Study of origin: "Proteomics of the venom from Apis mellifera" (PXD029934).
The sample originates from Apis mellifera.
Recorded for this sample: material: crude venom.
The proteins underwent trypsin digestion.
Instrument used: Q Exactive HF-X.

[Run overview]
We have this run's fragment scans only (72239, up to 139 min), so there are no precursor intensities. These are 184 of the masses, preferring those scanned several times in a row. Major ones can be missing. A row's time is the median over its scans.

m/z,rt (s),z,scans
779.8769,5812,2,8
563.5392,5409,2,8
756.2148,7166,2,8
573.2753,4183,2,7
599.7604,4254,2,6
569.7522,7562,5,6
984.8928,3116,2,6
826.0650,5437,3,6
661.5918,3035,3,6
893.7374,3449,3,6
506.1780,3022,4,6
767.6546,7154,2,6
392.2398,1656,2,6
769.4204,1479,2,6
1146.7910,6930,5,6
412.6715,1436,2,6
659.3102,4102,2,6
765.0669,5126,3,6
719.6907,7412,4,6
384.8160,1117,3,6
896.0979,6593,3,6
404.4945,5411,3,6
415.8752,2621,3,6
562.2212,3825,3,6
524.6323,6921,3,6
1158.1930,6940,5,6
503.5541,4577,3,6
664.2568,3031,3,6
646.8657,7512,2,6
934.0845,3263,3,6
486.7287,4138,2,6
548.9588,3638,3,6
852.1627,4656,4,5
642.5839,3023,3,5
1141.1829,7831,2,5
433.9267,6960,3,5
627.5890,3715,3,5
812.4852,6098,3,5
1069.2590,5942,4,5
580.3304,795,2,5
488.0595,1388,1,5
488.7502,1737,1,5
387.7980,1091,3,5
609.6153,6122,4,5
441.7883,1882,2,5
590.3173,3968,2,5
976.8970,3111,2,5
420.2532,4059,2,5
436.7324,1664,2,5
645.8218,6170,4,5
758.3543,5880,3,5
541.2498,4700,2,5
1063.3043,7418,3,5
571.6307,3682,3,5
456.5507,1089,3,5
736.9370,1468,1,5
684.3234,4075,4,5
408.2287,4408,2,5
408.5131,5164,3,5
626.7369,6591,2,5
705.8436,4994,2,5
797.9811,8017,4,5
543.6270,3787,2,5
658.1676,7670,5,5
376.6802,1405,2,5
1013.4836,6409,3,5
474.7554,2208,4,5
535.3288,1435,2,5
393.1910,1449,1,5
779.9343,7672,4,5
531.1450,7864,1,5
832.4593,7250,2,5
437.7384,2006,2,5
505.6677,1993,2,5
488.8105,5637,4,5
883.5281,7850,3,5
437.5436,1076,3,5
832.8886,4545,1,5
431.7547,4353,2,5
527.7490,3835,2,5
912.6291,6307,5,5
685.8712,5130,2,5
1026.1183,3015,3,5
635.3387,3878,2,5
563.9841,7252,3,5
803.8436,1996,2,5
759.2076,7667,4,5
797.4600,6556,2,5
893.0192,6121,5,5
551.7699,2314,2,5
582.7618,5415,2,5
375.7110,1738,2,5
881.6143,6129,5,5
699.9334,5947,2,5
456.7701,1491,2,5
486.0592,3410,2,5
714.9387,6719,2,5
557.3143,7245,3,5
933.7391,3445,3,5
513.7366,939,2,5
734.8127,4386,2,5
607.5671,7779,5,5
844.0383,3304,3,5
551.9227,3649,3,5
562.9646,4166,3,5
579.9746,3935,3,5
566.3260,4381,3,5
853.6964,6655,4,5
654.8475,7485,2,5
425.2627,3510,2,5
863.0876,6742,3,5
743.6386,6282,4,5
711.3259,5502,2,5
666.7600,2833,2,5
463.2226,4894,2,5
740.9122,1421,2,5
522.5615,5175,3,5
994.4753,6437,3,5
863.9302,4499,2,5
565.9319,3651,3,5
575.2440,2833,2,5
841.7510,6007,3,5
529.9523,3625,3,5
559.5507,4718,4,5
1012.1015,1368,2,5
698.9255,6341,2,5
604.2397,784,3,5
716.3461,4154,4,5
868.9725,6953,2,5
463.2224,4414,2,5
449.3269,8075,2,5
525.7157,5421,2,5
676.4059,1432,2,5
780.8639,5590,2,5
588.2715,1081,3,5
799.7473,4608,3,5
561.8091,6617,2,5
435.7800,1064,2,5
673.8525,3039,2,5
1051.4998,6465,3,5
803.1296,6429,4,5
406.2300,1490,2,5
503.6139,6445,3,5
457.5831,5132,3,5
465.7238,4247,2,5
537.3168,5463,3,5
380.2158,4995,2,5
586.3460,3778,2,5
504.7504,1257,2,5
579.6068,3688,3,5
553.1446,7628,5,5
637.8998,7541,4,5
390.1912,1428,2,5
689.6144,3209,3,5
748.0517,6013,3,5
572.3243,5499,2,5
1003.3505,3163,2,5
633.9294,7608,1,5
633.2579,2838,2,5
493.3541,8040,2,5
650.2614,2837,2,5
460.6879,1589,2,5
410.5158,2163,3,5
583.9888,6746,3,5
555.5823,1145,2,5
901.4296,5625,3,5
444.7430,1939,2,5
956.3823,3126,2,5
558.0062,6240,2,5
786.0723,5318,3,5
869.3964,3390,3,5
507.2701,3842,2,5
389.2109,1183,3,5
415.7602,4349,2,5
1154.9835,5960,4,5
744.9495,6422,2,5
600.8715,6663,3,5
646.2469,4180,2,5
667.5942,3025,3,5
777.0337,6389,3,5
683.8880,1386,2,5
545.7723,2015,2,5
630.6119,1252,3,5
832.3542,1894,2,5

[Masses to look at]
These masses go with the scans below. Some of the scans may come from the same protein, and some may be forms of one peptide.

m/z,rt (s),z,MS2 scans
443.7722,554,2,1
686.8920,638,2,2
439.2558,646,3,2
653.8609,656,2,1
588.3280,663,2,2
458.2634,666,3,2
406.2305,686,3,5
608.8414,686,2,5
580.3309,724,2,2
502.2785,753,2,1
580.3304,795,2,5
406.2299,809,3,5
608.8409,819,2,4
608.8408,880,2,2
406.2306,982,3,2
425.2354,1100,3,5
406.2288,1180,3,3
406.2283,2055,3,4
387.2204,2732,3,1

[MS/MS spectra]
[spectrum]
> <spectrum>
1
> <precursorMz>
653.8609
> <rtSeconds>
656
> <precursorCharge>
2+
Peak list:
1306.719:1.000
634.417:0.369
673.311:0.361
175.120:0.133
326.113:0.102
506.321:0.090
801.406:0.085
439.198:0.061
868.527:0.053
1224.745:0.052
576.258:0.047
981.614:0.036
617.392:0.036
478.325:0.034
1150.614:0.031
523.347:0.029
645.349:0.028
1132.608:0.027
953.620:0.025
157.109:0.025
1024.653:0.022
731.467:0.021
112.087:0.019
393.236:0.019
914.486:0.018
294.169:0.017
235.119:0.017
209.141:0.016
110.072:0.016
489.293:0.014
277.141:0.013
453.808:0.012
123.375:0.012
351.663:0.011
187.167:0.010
Peak identities:
ion	m/z
y1 +R	175.120
y2 +C(triox)	326.113
y3 +I	439.198
y4 +H	576.258
y5 +P	673.311
y6 +K	801.406
y7 +I	914.486
y9 +HV	1150.614
b2 +RH	294.169
b3 +V	393.236
b4 +I	506.321
b5 +K	634.417
b6 +P	731.467
b7 +H	868.527
b8 +I	981.614
b9 +C(triox)	1132.608
y1-H2O	157.109
b2-NH3	277.141
b4-NH3	489.293
b5-NH3	617.392
a4	478.325
a8	953.620
prec-NH3^2	645.349
prec	1306.719
PH internal	235.119
H immonium	110.072
R-NH3 immonium	112.087
Top candidate: RHVIKPHIC(triox)R
Match confidence: 90%

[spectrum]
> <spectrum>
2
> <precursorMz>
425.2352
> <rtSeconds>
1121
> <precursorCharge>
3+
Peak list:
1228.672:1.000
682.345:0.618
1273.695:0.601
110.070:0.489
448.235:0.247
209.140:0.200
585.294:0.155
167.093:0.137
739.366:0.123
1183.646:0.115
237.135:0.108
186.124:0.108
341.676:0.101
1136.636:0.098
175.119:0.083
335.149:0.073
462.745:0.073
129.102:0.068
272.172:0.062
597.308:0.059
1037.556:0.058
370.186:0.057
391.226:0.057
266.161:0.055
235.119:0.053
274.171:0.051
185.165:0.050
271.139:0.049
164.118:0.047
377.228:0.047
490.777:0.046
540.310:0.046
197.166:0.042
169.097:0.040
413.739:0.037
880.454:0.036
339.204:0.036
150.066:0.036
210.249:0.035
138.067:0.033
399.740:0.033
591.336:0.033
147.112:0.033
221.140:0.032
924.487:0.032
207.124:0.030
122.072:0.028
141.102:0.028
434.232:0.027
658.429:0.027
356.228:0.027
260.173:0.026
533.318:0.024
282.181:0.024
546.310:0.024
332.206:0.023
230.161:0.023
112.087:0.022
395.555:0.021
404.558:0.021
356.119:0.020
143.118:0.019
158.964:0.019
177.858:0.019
Peak identities:
ion	m/z
y1 +R	175.119
y2 +C(cam)	335.149
y3 +I	448.235
y4 +H	585.294
y5 +P	682.345
y5^2	341.676
y6^2 +K(glut)	462.745
y7 +I	1037.556
y8 +V	1136.636
b2 +HV	237.135
b3-H2O	332.206
a2	209.140
H immonium	110.070
R-NH3 immonium	112.087
Top candidate: HVIK(glut)PHIC(cam)R
Match confidence: 90%

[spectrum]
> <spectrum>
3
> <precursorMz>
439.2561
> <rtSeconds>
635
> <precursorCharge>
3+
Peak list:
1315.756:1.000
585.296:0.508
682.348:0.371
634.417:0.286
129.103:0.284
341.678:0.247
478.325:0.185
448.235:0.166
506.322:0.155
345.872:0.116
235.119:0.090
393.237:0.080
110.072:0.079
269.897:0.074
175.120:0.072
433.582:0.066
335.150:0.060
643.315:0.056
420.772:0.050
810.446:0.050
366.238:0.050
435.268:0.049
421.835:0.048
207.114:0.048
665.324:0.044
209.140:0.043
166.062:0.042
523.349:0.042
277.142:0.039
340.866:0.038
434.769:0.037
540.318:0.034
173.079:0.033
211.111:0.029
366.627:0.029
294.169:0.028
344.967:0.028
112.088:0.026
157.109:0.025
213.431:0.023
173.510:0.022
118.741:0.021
Against scan 1, this peptide measures about 9.04 Da heavier. Shared peaks include that scan's b2, b3, b4, b5 and y1. Shifted by that mass: scan 1's y2 to 335.150, y3 to 448.235, y4 to 585.296, y5 to 682.348, y6 to 810.446.
Peak identities:
ion	m/z
y1 +R	175.120
y2 +C(cam)	335.150
y3 +I	448.235
y4 +H	585.296
y5 +P	682.348
y5^2	341.678
y6 +K	810.446
b2 +RH	294.169
b3 +V	393.237
b4 +I	506.322
b5 +K	634.417
b6^2 +P	366.238
b7^2 +H	434.769
y1-H2O	157.109
y5-NH3	665.324
b2-NH3	277.142
a4	478.325
prec-NH3^3	433.582
prec	1315.756
PH internal	235.119
H immonium	110.072
R-NH3 immonium	112.088
Top candidate: RHVIKPHIC(cam)R
Match confidence: 99%

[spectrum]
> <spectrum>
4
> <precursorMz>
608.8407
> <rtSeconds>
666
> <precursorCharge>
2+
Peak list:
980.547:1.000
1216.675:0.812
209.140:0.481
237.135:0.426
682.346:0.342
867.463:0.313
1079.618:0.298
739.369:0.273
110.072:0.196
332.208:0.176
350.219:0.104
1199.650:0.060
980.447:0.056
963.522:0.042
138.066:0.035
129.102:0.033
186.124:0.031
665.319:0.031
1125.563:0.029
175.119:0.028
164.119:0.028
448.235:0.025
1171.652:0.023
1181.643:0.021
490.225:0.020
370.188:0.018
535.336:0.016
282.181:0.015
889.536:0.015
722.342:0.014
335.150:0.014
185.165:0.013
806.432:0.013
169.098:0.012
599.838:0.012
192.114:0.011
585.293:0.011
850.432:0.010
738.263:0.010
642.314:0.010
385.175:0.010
Compared with scan 2, this peptide measures about 57.02 Da lighter. Shared peaks include scan 2's b2, y1, y2, y3, y4 and y5. Moved by the same mass: scan 2's y7 to 980.547, y8 to 1079.618.
Peak identities:
ion	m/z
y1 +R	175.119
y2 +C(cam)	335.150
y3 +I	448.235
y4 +H	585.293
y5 +P	682.346
y6 +K(cam)	867.463
y7 +I	980.547
y8 +V	1079.618
b2 +HV	237.135
b3 +I	350.219
b4 +K(cam)	535.336
y5-NH3	665.319
y6-NH3	850.432
y7-NH3	963.522
b3-H2O	332.208
a2	209.140
prec-H2O^2	599.838
prec	1216.675
H immonium	110.072
Top candidate: HVIK(cam)PHIC(cam)R
Match confidence: 50%
Other candidates: HVIKPH(cam)IC(cam)R (20%)

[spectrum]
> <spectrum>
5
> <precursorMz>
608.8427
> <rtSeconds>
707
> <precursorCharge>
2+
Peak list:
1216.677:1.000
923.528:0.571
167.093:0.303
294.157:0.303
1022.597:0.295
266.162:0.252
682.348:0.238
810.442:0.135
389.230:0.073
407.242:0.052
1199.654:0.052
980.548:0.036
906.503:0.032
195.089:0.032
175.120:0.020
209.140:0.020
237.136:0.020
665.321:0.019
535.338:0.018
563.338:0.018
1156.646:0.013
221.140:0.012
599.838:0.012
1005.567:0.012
Relative to scan 3, this peptide measures about 99.08 Da lighter. The peaks in common include scan 3's y1, y5 and y6. Shifted by that mass: that scan's b3 to 294.157 (b2 here), b4 to 407.242 (b3 here), b5 to 535.338 (b4 here).
Peak identities:
ion	m/z
y1 +R	175.120
y5	682.348
y6 +K	810.442
y7 +I	923.528
y8 +V	1022.597
b2 +H(cam)V	294.157
b3 +I	407.242
b4 +K	535.338
y5-NH3	665.321
y7-NH3	906.503
y8-NH3	1005.567
b3-H2O	389.230
a1	167.093
a2	266.162
prec-H2O^2	599.838
prec	1216.677
Top candidate: H(cam)VIKPHIC(cam)R
Match confidence: 75%
Other candidates: (cam)-HVIKPHIC(cam)R (10%)

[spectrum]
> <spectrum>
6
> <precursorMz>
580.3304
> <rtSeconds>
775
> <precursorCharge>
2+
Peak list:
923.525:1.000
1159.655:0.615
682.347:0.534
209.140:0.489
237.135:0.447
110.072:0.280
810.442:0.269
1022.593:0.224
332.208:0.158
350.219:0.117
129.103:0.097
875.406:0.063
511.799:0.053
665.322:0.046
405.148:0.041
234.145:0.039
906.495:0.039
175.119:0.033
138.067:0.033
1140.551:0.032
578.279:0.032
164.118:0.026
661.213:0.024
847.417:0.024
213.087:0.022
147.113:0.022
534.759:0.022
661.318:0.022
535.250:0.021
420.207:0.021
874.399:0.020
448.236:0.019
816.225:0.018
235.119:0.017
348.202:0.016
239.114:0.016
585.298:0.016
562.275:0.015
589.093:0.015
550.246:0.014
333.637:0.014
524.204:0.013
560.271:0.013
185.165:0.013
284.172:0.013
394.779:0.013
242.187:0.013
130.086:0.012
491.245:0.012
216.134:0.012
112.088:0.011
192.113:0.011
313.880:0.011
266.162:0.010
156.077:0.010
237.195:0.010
Relative to scan 2, this peptide measures about 114.04 Da lighter. Shared peaks include scan 2's b2, y1, y3, y4 and y5. Shifted by that mass: scan 2's y7 to 923.525, y8 to 1022.593.
Peak identities:
ion	m/z
y1 +R	175.119
y3 +IC(cam)	448.236
y4 +H	585.298
y5 +P	682.347
y6 +K	810.442
y7 +I	923.525
y8 +V	1022.593
y8^2	511.799
b2 +HV	237.135
b3 +I	350.219
y5-NH3	665.322
y7-NH3	906.495
b3-H2O	332.208
b6-NH3^2	348.202
a2	209.140
prec	1159.655
PH internal	235.119
IK internal	242.187
H immonium	110.072
R-NH3 immonium	112.088
Top candidate: HVIKPHIC(cam)R
Match confidence: 99%

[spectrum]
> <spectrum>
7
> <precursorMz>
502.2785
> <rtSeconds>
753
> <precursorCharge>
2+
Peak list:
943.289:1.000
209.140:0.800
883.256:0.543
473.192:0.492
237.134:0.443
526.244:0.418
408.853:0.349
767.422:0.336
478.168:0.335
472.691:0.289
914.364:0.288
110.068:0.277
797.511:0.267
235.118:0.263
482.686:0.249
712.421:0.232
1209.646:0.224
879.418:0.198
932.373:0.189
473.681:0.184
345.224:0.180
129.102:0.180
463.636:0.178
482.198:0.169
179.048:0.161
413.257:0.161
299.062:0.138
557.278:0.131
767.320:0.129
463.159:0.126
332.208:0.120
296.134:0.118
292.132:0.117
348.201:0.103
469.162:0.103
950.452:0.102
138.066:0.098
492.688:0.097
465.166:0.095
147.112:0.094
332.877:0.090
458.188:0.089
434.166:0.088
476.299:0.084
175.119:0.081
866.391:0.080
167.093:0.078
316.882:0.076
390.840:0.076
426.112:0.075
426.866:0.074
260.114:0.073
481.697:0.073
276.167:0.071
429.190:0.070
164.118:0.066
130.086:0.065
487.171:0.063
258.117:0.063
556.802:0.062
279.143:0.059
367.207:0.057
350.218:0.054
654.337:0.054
Relative to scan 6, this peptide measures about 156.10 Da lighter. Shared peaks include that scan's b2 and b3. Moved by the same mass: that scan's y3 to 292.132 (y2 here), y4 to 429.190 (y3 here), y5 to 526.244 (y4 here), y6 to 654.337 (y5 here), y7 to 767.422 (y6 here).
Peak identities:
ion	m/z
y1 +C(cam)	179.048
y2 +I	292.132
y3 +H	429.190
y4 +P	526.244
y5 +K	654.337
y6 +I	767.422
b2 +HV	237.134
b3 +I	350.218
b6 +KPH	712.421
b7^2 +I	413.257
b3-H2O	332.208
b6-NH3^2	348.201
a2	209.140
IKPH internal	476.299
Top candidate: HVIKPHIC(cam)
Match confidence: 99%

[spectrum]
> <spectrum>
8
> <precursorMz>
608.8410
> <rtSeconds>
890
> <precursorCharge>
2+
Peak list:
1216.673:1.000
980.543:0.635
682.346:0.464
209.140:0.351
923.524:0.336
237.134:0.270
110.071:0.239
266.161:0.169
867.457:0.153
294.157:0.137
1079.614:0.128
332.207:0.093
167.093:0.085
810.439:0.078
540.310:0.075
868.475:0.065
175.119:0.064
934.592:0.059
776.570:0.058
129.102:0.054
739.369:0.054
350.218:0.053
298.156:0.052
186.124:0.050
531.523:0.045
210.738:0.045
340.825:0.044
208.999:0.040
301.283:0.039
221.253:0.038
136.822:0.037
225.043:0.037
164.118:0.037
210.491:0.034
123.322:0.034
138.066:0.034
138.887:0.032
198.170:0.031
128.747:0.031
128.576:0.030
Compared with scan 6, this peptide measures about 57.02 Da heavier. The peaks in common include that scan's b2, b3, y1 and y5. Moved by the same mass, divided by the ion's charge: that scan's y6 to 867.457, y7 to 980.543, y8 to 1079.614, y8^2 to 540.310.
Peak identities:
ion	m/z
y1 +R	175.119
y5	682.346
y6 +K(cam)	867.457
y7 +I	980.543
y8 +V	1079.614
y8^2	540.310
b2 +HV	237.134
b3 +I	350.218
b3-H2O	332.207
a2	209.140
prec	1216.673
H immonium	110.071
Top candidate: HVIK(cam)PHIC(cam)R
Match confidence: 70%

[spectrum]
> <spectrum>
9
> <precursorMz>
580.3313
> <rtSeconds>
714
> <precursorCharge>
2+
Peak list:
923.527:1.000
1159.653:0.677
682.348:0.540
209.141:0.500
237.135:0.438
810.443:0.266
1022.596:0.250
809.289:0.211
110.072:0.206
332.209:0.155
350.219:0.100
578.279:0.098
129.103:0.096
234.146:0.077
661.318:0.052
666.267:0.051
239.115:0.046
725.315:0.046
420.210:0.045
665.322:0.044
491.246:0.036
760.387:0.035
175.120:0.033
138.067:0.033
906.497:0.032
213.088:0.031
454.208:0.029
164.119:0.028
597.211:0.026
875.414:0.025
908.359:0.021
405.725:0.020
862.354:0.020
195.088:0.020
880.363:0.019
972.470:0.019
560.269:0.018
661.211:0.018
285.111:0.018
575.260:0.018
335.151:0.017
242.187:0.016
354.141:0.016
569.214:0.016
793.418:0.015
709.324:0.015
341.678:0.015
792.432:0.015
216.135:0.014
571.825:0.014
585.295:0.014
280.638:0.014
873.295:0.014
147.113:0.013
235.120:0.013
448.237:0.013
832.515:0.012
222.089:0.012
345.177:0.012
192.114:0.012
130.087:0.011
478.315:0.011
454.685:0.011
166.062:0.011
The same precursor as scan 6. The peaks in common include scan 6's b3, y1, y3, y4, y5, y6, y7 and y8.
Peak identities:
ion	m/z
y1 +R	175.120
y2 +C(cam)	335.151
y3 +I	448.237
y4 +H	585.295
y5 +P	682.348
y5^2	341.678
y6 +K	810.443
y6^2	405.725
y7 +I	923.527
y8 +V	1022.596
b2 +HV	237.135
b3 +I	350.219
b4 +K	478.315
y5-NH3	665.322
y6-NH3	793.418
y7-NH3	906.497
b3-H2O	332.209
a2	209.141
prec	1159.653
PH internal	235.120
IK internal	242.187
H immonium	110.072
Top candidate: HVIKPHIC(cam)R
Match confidence: 99%

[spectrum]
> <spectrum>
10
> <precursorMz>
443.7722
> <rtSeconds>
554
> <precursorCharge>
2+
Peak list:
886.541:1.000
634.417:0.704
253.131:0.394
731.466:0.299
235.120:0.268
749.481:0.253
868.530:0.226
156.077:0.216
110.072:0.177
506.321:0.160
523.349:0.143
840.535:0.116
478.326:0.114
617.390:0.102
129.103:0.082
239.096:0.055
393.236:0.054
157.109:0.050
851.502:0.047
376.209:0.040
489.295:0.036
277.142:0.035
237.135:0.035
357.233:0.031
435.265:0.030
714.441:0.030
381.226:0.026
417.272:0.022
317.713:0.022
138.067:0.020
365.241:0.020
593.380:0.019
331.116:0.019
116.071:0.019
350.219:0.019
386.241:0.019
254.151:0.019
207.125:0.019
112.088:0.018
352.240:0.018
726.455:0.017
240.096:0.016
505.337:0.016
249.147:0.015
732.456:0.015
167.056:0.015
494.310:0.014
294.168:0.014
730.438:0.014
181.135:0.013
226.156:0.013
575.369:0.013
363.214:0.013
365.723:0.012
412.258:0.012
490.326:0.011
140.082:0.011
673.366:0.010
Compared with scan 3, the neutral mass is about 429.22 Da lighter. Recurring here: scan 3's b2, b3, b4 and b5. Shifted by that mass: scan 3's y4 to 156.077 (y1 here), y5 to 253.131 (y2 here), y6 to 381.226 (y3 here).
Peak identities:
ion	m/z
y1 +H	156.077
y2 +P	253.131
y3 +K	381.226
y4 +I	494.310
y5 +V	593.380
y6 +H	730.438
y6^2	365.723
b2 +RH	294.168
b3 +V	393.236
b4 +I	506.321
b5 +K	634.417
b5^2	317.713
b6 +P	731.466
y1-H2O	138.067
y2-H2O	235.120
y3-H2O	363.214
b2-NH3	277.142
b3-NH3	376.209
b4-NH3	489.295
b5-NH3	617.390
b6-NH3	714.441
b6-H2O^2	357.233
a3	365.241
a4	478.326
prec	886.541
KP internal	226.156
HV internal	237.135
HVI internal	350.219
H immonium	110.072
R-NH3 immonium	112.088
Top candidate: RHVIKPH
Match confidence: 99%

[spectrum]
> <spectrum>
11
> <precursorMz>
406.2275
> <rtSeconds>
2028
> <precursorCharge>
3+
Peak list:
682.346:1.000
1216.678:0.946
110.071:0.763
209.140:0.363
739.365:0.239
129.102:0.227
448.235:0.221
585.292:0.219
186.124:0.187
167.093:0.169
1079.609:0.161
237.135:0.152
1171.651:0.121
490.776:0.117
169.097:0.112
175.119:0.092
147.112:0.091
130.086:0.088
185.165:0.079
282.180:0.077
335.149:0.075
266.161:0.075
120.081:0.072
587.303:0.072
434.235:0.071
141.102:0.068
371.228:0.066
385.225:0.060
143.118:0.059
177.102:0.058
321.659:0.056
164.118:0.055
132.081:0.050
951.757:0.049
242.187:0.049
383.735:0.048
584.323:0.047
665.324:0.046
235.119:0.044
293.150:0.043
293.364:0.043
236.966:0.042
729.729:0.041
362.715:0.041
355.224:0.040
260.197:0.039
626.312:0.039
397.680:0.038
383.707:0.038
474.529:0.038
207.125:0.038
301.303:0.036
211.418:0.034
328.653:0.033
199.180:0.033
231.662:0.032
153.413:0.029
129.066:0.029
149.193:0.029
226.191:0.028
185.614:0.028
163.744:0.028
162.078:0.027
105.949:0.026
Peak identities:
ion	m/z
y1 +R	175.119
y2 +C(cam)	335.149
y3 +I	448.235
y4 +H	585.292
y4^2	293.150
y5 +P	682.346
y6^2 +K(cam)	434.235
y7^2 +I	490.776
y8 +V	1079.609
b2 +HV	237.135
b6^2	385.225
y5-NH3	665.324
a2	209.140
prec	1216.678
PH-CO internal	207.125
PH internal	235.119
H immonium	110.071
Top candidate: HVIK(cam)PHIC(cam)R
Match confidence: 40%

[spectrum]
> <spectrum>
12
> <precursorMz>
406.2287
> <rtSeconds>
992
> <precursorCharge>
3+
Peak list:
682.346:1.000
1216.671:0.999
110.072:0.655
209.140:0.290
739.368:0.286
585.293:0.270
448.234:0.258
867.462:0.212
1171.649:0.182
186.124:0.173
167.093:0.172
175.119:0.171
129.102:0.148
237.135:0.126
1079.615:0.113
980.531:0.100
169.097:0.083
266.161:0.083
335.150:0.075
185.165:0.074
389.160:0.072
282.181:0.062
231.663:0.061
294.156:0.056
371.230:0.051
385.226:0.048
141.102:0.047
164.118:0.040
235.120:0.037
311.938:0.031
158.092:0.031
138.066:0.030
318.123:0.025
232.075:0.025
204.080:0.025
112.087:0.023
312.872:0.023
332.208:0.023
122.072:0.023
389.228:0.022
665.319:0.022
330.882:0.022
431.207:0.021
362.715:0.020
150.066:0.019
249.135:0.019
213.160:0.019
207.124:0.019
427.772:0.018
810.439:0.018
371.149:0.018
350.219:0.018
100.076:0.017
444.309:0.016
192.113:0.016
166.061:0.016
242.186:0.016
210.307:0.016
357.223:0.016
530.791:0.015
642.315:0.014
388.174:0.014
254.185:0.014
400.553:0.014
Against scan 9, the neutral mass is about 57.02 Da heavier. Recurring here: that scan's b2, b3, y1, y2, y3, y4 and y5. Shifted by that mass: scan 9's y6 to 867.462, y8 to 1079.615.
Peak identities:
ion	m/z
y1 +R	175.119
y2 +C(cam)	335.150
y3 +I	448.234
y4 +H	585.293
y5 +P	682.346
y6 +K(cam)	867.462
y8 +VI	1079.615
b2 +HV	237.135
b3 +I	350.219
b6^2 +K(cam)PH	385.226
y1-NH3	158.092
y2-NH3	318.123
y3-NH3	431.207
y5-NH3	665.319
b3-H2O	332.208
a2	209.140
prec-NH3^3	400.553
prec	1216.671
VI-CO internal	185.165
PH-CO internal	207.124
VI internal	213.160
PH internal	235.120
H immonium	110.072
R-NH3 immonium	112.087
Top candidate: HVIK(cam)PHIC(cam)R
Match confidence: 75%

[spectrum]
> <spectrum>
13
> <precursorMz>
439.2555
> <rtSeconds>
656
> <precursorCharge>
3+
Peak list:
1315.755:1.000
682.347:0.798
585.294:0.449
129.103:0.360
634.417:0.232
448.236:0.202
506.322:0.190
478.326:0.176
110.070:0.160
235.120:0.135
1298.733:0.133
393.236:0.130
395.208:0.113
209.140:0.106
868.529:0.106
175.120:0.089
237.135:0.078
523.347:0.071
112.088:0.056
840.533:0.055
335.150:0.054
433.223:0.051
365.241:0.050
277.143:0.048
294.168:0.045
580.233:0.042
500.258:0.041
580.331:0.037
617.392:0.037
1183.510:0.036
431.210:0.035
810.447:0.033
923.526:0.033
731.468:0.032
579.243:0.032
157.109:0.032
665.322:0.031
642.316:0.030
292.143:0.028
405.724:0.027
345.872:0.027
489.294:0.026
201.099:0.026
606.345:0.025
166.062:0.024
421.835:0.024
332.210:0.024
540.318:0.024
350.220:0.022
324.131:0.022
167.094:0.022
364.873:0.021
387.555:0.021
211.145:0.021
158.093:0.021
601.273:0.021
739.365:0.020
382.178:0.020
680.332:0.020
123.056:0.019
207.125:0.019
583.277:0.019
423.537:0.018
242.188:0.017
The same precursor as scan 3 and at about the same time. Shared peaks include that scan's b4, b5, y1, y2, y3, y4, y5 and y6.
Peak identities:
ion	m/z
y1 +R	175.120
y2 +C(cam)	335.150
y3 +I	448.236
y4 +H	585.294
y5 +P	682.347
y6 +K	810.447
y6^2	405.724
y7 +I	923.526
y9^2 +HV	580.331
b2 +RH	294.168
b3 +V	393.236
b4 +I	506.322
b5 +K	634.417
b6 +P	731.468
b7 +H	868.529
y1-H2O	157.109
y1-NH3	158.093
y3-NH3	431.210
y5-NH3	665.322
b2-NH3	277.143
b4-NH3	489.294
b5-NH3	617.392
a3	365.241
a4	478.326
a7	840.533
prec	1315.755
PH-CO internal	207.125
HV-CO internal	209.140
PH internal	235.120
HV internal	237.135
IK internal	242.188
HVI internal	350.220
H immonium	110.070
R-NH3 immonium	112.088
Top candidate: RHVIKPHIC(cam)R
Match confidence: 99%

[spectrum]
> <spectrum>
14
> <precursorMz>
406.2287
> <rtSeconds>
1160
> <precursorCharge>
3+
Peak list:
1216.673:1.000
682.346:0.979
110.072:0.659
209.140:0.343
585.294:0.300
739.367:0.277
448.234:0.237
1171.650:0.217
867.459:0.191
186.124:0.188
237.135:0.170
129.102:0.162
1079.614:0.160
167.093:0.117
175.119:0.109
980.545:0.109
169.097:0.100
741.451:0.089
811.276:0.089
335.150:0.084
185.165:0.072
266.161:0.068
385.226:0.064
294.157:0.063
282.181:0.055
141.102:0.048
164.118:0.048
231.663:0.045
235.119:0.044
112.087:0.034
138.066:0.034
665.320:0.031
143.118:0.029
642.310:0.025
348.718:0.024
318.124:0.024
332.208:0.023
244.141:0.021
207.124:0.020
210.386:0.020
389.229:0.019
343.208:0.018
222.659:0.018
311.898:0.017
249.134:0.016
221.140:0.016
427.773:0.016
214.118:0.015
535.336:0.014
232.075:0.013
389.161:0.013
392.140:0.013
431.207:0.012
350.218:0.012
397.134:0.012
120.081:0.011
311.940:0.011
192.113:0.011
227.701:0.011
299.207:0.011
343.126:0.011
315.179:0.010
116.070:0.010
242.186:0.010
Compared with scan 9, this peptide measures about 57.02 Da heavier. The peaks in common include that scan's b2, b3, y1, y2, y3, y4 and y5. Moved by the same mass: scan 9's b4 to 535.336, y6 to 867.459, y7 to 980.545, y8 to 1079.614.
Peak identities:
ion	m/z
y1 +R	175.119
y2 +C(cam)	335.150
y3 +I	448.234
y4 +H	585.294
y5 +P	682.346
y6 +K(cam)	867.459
y7 +I	980.545
y8 +V	1079.614
b2 +HV	237.135
b3 +I	350.218
b4 +K(cam)	535.336
b6^2 +PH	385.226
y2-NH3	318.124
y3-NH3	431.207
y5-NH3	665.320
b3-H2O	332.208
a2	209.140
prec	1216.673
PH-CO internal	207.124
PH internal	235.119
IK(cam) internal	299.207
H immonium	110.072
R-NH3 immonium	112.087
Top candidate: HVIK(cam)PHIC(cam)R
Match confidence: 75%

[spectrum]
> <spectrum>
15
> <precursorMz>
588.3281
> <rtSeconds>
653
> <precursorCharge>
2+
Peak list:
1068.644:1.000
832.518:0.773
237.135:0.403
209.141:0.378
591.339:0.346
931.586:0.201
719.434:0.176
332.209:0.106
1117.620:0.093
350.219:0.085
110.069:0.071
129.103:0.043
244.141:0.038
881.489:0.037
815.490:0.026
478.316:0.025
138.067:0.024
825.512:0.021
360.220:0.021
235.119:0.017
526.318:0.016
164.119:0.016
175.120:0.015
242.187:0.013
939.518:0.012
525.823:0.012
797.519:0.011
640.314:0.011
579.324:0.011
Peak identities:
ion	m/z
y1 +R	175.120
y7	939.518
b2 +HV	237.135
b3 +I	350.219
b4 +K	478.316
b3-H2O	332.209
a2	209.141
prec-H2O^2	579.324
H immonium	110.069
Top candidate: HVIKP(ox)HIC(cam)R
Match confidence: 35%
Other candidates: HVIKPH(ox)IC(cam)R (30%)

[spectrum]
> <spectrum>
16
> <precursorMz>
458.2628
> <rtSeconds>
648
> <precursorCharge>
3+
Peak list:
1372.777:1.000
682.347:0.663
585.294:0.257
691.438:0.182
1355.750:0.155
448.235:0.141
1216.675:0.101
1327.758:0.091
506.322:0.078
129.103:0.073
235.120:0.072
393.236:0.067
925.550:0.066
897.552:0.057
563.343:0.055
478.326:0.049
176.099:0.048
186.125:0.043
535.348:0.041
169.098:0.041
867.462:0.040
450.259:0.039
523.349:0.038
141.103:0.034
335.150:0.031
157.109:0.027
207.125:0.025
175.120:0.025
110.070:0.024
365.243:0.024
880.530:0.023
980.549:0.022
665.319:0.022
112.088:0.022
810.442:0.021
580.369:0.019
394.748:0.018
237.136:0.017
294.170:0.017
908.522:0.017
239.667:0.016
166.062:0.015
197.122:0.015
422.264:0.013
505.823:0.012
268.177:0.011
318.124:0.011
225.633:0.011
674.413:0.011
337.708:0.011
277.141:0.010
Relative to scan 3, this peptide measures about 57.02 Da heavier. The peaks in common include that scan's b2, b3, b4, y1, y2, y3, y4 and y5. Shifted by that mass, divided by the ion's charge: that scan's b5 to 691.438, b6^2 to 394.748, y6 to 867.462.
Peak identities:
ion	m/z
y1 +R	175.120
y2 +C(cam)	335.150
y3 +I	448.235
y4 +H	585.294
y5 +P	682.347
y6 +K(cam)	867.462
y7 +I	980.549
y9 +HV	1216.675
b2 +RH	294.170
b3 +V	393.236
b3^2	197.122
b4 +I	506.322
b5 +K(cam)	691.438
b6^2 +P	394.748
b7 +H	925.550
y1-H2O	157.109
y2-NH3	318.124
y5-NH3	665.319
b2-NH3	277.141
b5-NH3	674.413
b5-NH3^2	337.708
b7-NH3	908.522
a3	365.243
a4	478.326
a7	897.552
prec	1372.777
PH-CO internal	207.125
PH internal	235.120
HV internal	237.136
H immonium	110.070
R-NH3 immonium	112.088
Top candidate: RHVIK(cam)PHIC(cam)R
Match confidence: 70%

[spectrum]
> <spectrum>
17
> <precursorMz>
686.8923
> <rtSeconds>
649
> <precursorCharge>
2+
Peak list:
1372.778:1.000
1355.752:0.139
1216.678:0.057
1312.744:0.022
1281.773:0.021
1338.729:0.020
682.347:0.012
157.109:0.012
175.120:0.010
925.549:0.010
Peak identities:
ion	m/z
y1 +R	175.120
y5	682.347
y9	1216.678
b7	925.549
y1-H2O	157.109
prec	1372.778
Top candidate: RH(cam)VIKPHIC(cam)R
Match confidence: 25%
Other candidates: RHVIK(cam)PHIC(cam)R (15%)

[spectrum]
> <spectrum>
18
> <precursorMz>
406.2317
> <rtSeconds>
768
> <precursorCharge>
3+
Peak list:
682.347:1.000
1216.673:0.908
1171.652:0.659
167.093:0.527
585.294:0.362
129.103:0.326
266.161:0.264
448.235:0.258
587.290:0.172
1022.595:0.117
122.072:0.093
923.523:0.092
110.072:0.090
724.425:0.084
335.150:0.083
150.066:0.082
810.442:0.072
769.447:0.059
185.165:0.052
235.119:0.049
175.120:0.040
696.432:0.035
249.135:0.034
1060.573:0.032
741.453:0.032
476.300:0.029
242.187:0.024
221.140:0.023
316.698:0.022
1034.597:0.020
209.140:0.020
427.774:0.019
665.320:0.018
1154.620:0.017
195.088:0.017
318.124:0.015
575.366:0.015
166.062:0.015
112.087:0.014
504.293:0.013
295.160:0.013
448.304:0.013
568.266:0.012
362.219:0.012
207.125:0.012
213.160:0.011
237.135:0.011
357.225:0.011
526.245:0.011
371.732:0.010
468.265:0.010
Relative to scan 9, the neutral mass is about 57.03 Da heavier. Shared peaks include that scan's y1, y2, y3, y4, y5, y6, y7 and y8.
Peak identities:
ion	m/z
y1 +R	175.120
y2 +C(cam)	335.150
y3 +I	448.235
y4 +H	585.294
y5 +P	682.347
y6 +K	810.442
y7 +I	923.523
y8 +V	1022.595
b1 +(cam)-H	195.088
b5^2	316.698
b6 +H	769.447
y2-NH3	318.124
y4-NH3	568.266
y5-NH3	665.320
a1	167.093
a2	266.161
a6	741.453
prec	1216.673
VI-CO internal	185.165
PH-CO internal	207.125
VI internal	213.160
PH internal	235.119
IK internal	242.187
IKPH internal	476.300
H immonium	110.072
R-NH3 immonium	112.087
Top candidate: (cam)-HVIKPHIC(cam)R
Match confidence: 70%
Other candidates: H(cam)VIKPHIC(cam)R (20%)

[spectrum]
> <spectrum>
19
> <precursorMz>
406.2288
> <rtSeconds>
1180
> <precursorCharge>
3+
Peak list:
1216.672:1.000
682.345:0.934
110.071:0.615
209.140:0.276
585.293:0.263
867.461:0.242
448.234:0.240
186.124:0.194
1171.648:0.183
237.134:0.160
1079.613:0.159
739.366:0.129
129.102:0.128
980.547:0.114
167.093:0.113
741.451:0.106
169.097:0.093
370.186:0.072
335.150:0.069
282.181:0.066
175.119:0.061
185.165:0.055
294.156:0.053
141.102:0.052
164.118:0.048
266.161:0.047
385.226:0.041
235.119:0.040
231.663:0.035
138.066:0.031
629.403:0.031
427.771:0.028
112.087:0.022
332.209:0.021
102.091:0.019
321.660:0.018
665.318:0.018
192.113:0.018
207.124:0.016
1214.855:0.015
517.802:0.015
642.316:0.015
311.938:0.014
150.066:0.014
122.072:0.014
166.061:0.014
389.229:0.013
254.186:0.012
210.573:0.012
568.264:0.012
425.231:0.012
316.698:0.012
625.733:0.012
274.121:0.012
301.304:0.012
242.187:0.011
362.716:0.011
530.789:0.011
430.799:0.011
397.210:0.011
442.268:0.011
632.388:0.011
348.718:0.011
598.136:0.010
Compared with scan 9, the neutral mass is about 57.02 Da heavier. Recurring here: scan 9's b2, y1, y2, y3, y4 and y5. Shifted by that mass: scan 9's y6 to 867.461, y7 to 980.547, y8 to 1079.613.
Peak identities:
ion	m/z
y1 +R	175.119
y2 +C(cam)	335.150
y3 +I	448.234
y4 +H	585.293
y5 +P	682.345
y6 +K(cam)	867.461
y7 +I	980.547
y8 +V	1079.613
b2 +HV	237.134
b5 +IK(cam)P	632.388
b5^2	316.698
b6^2 +H	385.226
y4-NH3	568.264
y5-NH3	665.318
b3-H2O	332.209
a2	209.140
prec	1216.672
PH-CO internal	207.124
PH internal	235.119
IC(cam) internal	274.121
H immonium	110.071
R-NH3 immonium	112.087
Top candidate: HVIK(cam)PHIC(cam)R
Match confidence: 65%
Other candidates: HVIKPH(cam)IC(cam)R (5%)

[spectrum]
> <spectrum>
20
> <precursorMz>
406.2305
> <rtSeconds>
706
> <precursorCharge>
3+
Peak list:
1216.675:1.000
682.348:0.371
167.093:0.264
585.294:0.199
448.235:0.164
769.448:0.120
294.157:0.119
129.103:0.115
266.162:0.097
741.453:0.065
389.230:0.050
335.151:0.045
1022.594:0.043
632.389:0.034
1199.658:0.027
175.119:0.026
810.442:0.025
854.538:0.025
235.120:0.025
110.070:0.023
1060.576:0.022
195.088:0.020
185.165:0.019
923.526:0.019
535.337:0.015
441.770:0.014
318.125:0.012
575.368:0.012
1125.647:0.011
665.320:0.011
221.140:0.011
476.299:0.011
Against scan 9, the neutral mass is about 57.02 Da heavier. Recurring here: that scan's y1, y2, y3, y4, y5, y6, y7 and y8. Moved by the same mass: that scan's b2 to 294.157, b4 to 535.337.
Peak identities:
ion	m/z
y1 +R	175.119
y2 +C(cam)	335.151
y3 +I	448.235
y4 +H	585.294
y5 +P	682.348
y6 +K	810.442
y7 +I	923.526
y8 +V	1022.594
b1 +(cam)-H	195.088
b2 +V	294.157
b4 +IK	535.337
b5 +P	632.389
b6 +H	769.448
b7^2 +I	441.770
y2-NH3	318.125
y5-NH3	665.320
b3-H2O	389.230
a1	167.093
a2	266.162
a6	741.453
prec	1216.675
PH internal	235.120
IKPH internal	476.299
H immonium	110.070
Top candidate: (cam)-HVIKPHIC(cam)R
Match confidence: 70%
Other candidates: H(cam)VIKPHIC(cam)R (15%)

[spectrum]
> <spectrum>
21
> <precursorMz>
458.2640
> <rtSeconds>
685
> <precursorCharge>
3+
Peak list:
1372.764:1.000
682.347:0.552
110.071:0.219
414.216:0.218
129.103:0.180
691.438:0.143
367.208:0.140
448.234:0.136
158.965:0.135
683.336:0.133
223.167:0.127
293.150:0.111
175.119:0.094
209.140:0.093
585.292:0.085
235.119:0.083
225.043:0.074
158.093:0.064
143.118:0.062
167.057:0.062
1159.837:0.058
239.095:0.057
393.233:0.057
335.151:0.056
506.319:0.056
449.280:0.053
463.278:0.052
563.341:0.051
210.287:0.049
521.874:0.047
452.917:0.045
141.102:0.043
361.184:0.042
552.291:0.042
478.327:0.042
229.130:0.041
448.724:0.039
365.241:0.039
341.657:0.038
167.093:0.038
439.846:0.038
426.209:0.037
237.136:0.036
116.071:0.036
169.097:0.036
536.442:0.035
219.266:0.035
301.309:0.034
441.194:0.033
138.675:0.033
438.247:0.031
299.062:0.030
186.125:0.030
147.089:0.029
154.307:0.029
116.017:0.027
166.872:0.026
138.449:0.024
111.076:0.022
Relative to scan 3, the neutral mass is about 57.02 Da heavier. Shared peaks include scan 3's b3, b4, y1, y2, y3, y4 and y5. Shifted by that mass, divided by the ion's charge: scan 3's b5 to 691.438, b7^2 to 463.278.
Peak identities:
ion	m/z
y1 +R	175.119
y2 +C(cam)	335.151
y3 +I	448.234
y4 +H	585.292
y4^2	293.150
y5 +P	682.347
b3 +RHV	393.233
b4 +I	506.319
b5 +K(cam)	691.438
b7^2 +PH	463.278
y1-NH3	158.093
a3	365.241
a4	478.327
H immonium	110.071
H immonium isotope	111.076
Top candidate: RHVIK(cam)PHIC(cam)R
Match confidence: 60%
Other candidates: RH(cam)VIKPHIC(cam)R (5%)

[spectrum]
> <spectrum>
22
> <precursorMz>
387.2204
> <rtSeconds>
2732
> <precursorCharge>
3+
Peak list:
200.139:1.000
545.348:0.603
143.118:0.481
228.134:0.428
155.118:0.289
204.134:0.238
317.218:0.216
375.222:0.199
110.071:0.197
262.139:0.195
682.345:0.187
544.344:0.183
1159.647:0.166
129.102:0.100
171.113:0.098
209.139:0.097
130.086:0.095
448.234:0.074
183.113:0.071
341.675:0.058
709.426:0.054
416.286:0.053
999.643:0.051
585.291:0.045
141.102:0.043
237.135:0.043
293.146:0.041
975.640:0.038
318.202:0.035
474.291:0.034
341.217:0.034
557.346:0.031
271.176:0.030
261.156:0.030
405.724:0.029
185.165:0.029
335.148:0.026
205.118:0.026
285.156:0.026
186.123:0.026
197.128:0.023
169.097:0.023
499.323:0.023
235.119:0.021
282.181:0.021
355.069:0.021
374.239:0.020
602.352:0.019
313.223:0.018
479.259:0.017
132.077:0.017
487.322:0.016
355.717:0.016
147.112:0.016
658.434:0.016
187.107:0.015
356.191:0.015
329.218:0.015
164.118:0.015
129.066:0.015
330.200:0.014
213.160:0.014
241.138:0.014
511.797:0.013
Same neutral mass as scan 6, in a different charge state, but 33 min later. The peaks in common include scan 6's b2, y3, y4, y5 and y8^2.
Peak identities:
ion	m/z
y2 +C(cam)R	335.148
y3 +I	448.234
y4 +H	585.291
y4^2	293.146
y5 +P	682.345
y5^2	341.675
y6^2 +K	405.724
y8^2 +VI	511.797
b2 +HV	237.135
b5-H2O	557.346
a2	209.139
prec	1159.647
H immonium	110.071
Top candidate: HVIKPHIC(cam)R
Match confidence: 90%

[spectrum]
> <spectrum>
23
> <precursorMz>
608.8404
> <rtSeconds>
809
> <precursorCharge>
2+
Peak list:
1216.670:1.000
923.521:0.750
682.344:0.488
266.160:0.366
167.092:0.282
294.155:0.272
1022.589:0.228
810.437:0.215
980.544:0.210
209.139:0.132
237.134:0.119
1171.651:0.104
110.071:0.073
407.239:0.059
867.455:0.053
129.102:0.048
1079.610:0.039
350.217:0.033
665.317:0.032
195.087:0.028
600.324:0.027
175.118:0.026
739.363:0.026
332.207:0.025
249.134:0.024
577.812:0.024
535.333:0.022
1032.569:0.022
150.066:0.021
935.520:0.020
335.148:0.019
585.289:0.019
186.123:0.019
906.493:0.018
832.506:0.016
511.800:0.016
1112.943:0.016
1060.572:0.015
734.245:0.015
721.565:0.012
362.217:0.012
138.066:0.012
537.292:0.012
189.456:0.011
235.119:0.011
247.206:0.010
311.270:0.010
Relative to scan 9, the neutral mass is about 57.02 Da heavier. Shared peaks include scan 9's y1, y2, y4, y5, y6, y7 and y8. Shifted by that mass: that scan's b2 to 294.155, b3 to 407.239, b4 to 535.333.
Peak identities:
ion	m/z
y1 +R	175.118
y2 +C(cam)	335.148
y4 +HI	585.289
y5 +P	682.344
y6 +K	810.437
y7 +I	923.521
y8 +V	1022.589
y8^2	511.800
b2 +H(cam)V	294.155
b3 +I	407.239
b4 +K	535.333
y5-NH3	665.317
y7-NH3	906.493
a1	167.092
a2	266.160
prec-NH3^2	600.324
prec	1216.670
PH internal	235.119
H immonium	110.071
Top candidate: H(cam)VIKPHIC(cam)R
Match confidence: 60%
Other candidates: (cam)-HVIKPHIC(cam)R (30%)

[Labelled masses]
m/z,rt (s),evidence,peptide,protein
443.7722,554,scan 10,RHVIKPH,Mast cell degranulating peptide (P01499)
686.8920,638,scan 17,RH(cam)VIKPHIC(cam)R (only a guess),"Mast cell degranulating peptide (P01499), if the peptide is right"
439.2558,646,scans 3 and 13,RHVIKPHIC(cam)R,Mast cell degranulating peptide (P01499)
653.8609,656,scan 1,RHVIKPHIC(triox)R,Mast cell degranulating peptide (P01499)
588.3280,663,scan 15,HVIKP(ox)HIC(cam)R (only a guess),"Mast cell degranulating peptide (P01499), if the peptide is right"
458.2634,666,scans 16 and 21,RHVIK(cam)PHIC(cam)R (uncertain),"Mast cell degranulating peptide (P01499), if the peptide is right"
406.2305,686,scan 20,(cam)-HVIKPHIC(cam)R (site uncertain),Mast cell degranulating peptide (P01499)
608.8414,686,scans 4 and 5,H(cam)VIKPHIC(cam)R (site uncertain),Mast cell degranulating peptide (P01499)
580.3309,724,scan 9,HVIKPHIC(cam)R,Mast cell degranulating peptide (P01499)
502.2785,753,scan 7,HVIKPHIC(cam),Mast cell degranulating peptide (P01499)
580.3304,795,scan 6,HVIKPHIC(cam)R,Mast cell degranulating peptide (P01499)
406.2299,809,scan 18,(cam)-HVIKPHIC(cam)R (site uncertain),Mast cell degranulating peptide (P01499)
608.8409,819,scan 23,H(cam)VIKPHIC(cam)R (site uncertain),Mast cell degranulating peptide (P01499)
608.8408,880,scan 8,HVIK(cam)PHIC(cam)R (uncertain),"Mast cell degranulating peptide (P01499), if the peptide is right"
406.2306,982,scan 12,HVIK(cam)PHIC(cam)R (uncertain),"Mast cell degranulating peptide (P01499), if the peptide is right"
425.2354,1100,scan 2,HVIK(glut)PHIC(cam)R,Mast cell degranulating peptide (P01499)
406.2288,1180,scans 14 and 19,HVIK(cam)PHIC(cam)R (uncertain),"Mast cell degranulating peptide (P01499), if the peptide is right"
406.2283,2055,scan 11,HVIK(cam)PHIC(cam)R (only a guess),"Mast cell degranulating peptide (P01499), if the peptide is right"
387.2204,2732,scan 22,HVIKPHIC(cam)R,Mast cell degranulating peptide (P01499)

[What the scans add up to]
- Scans 1, 2, 3, 5, 6, 7, 9, 10, 13, 18, 20, 22 and 23: 4 peptides of Mast cell degranulating peptide (P01499). These scans cover residues 34-43 of its 50 residues. Scans 4, 8, 11, 12, 14, 15, 16, 17, 19 and 21 may belong here too.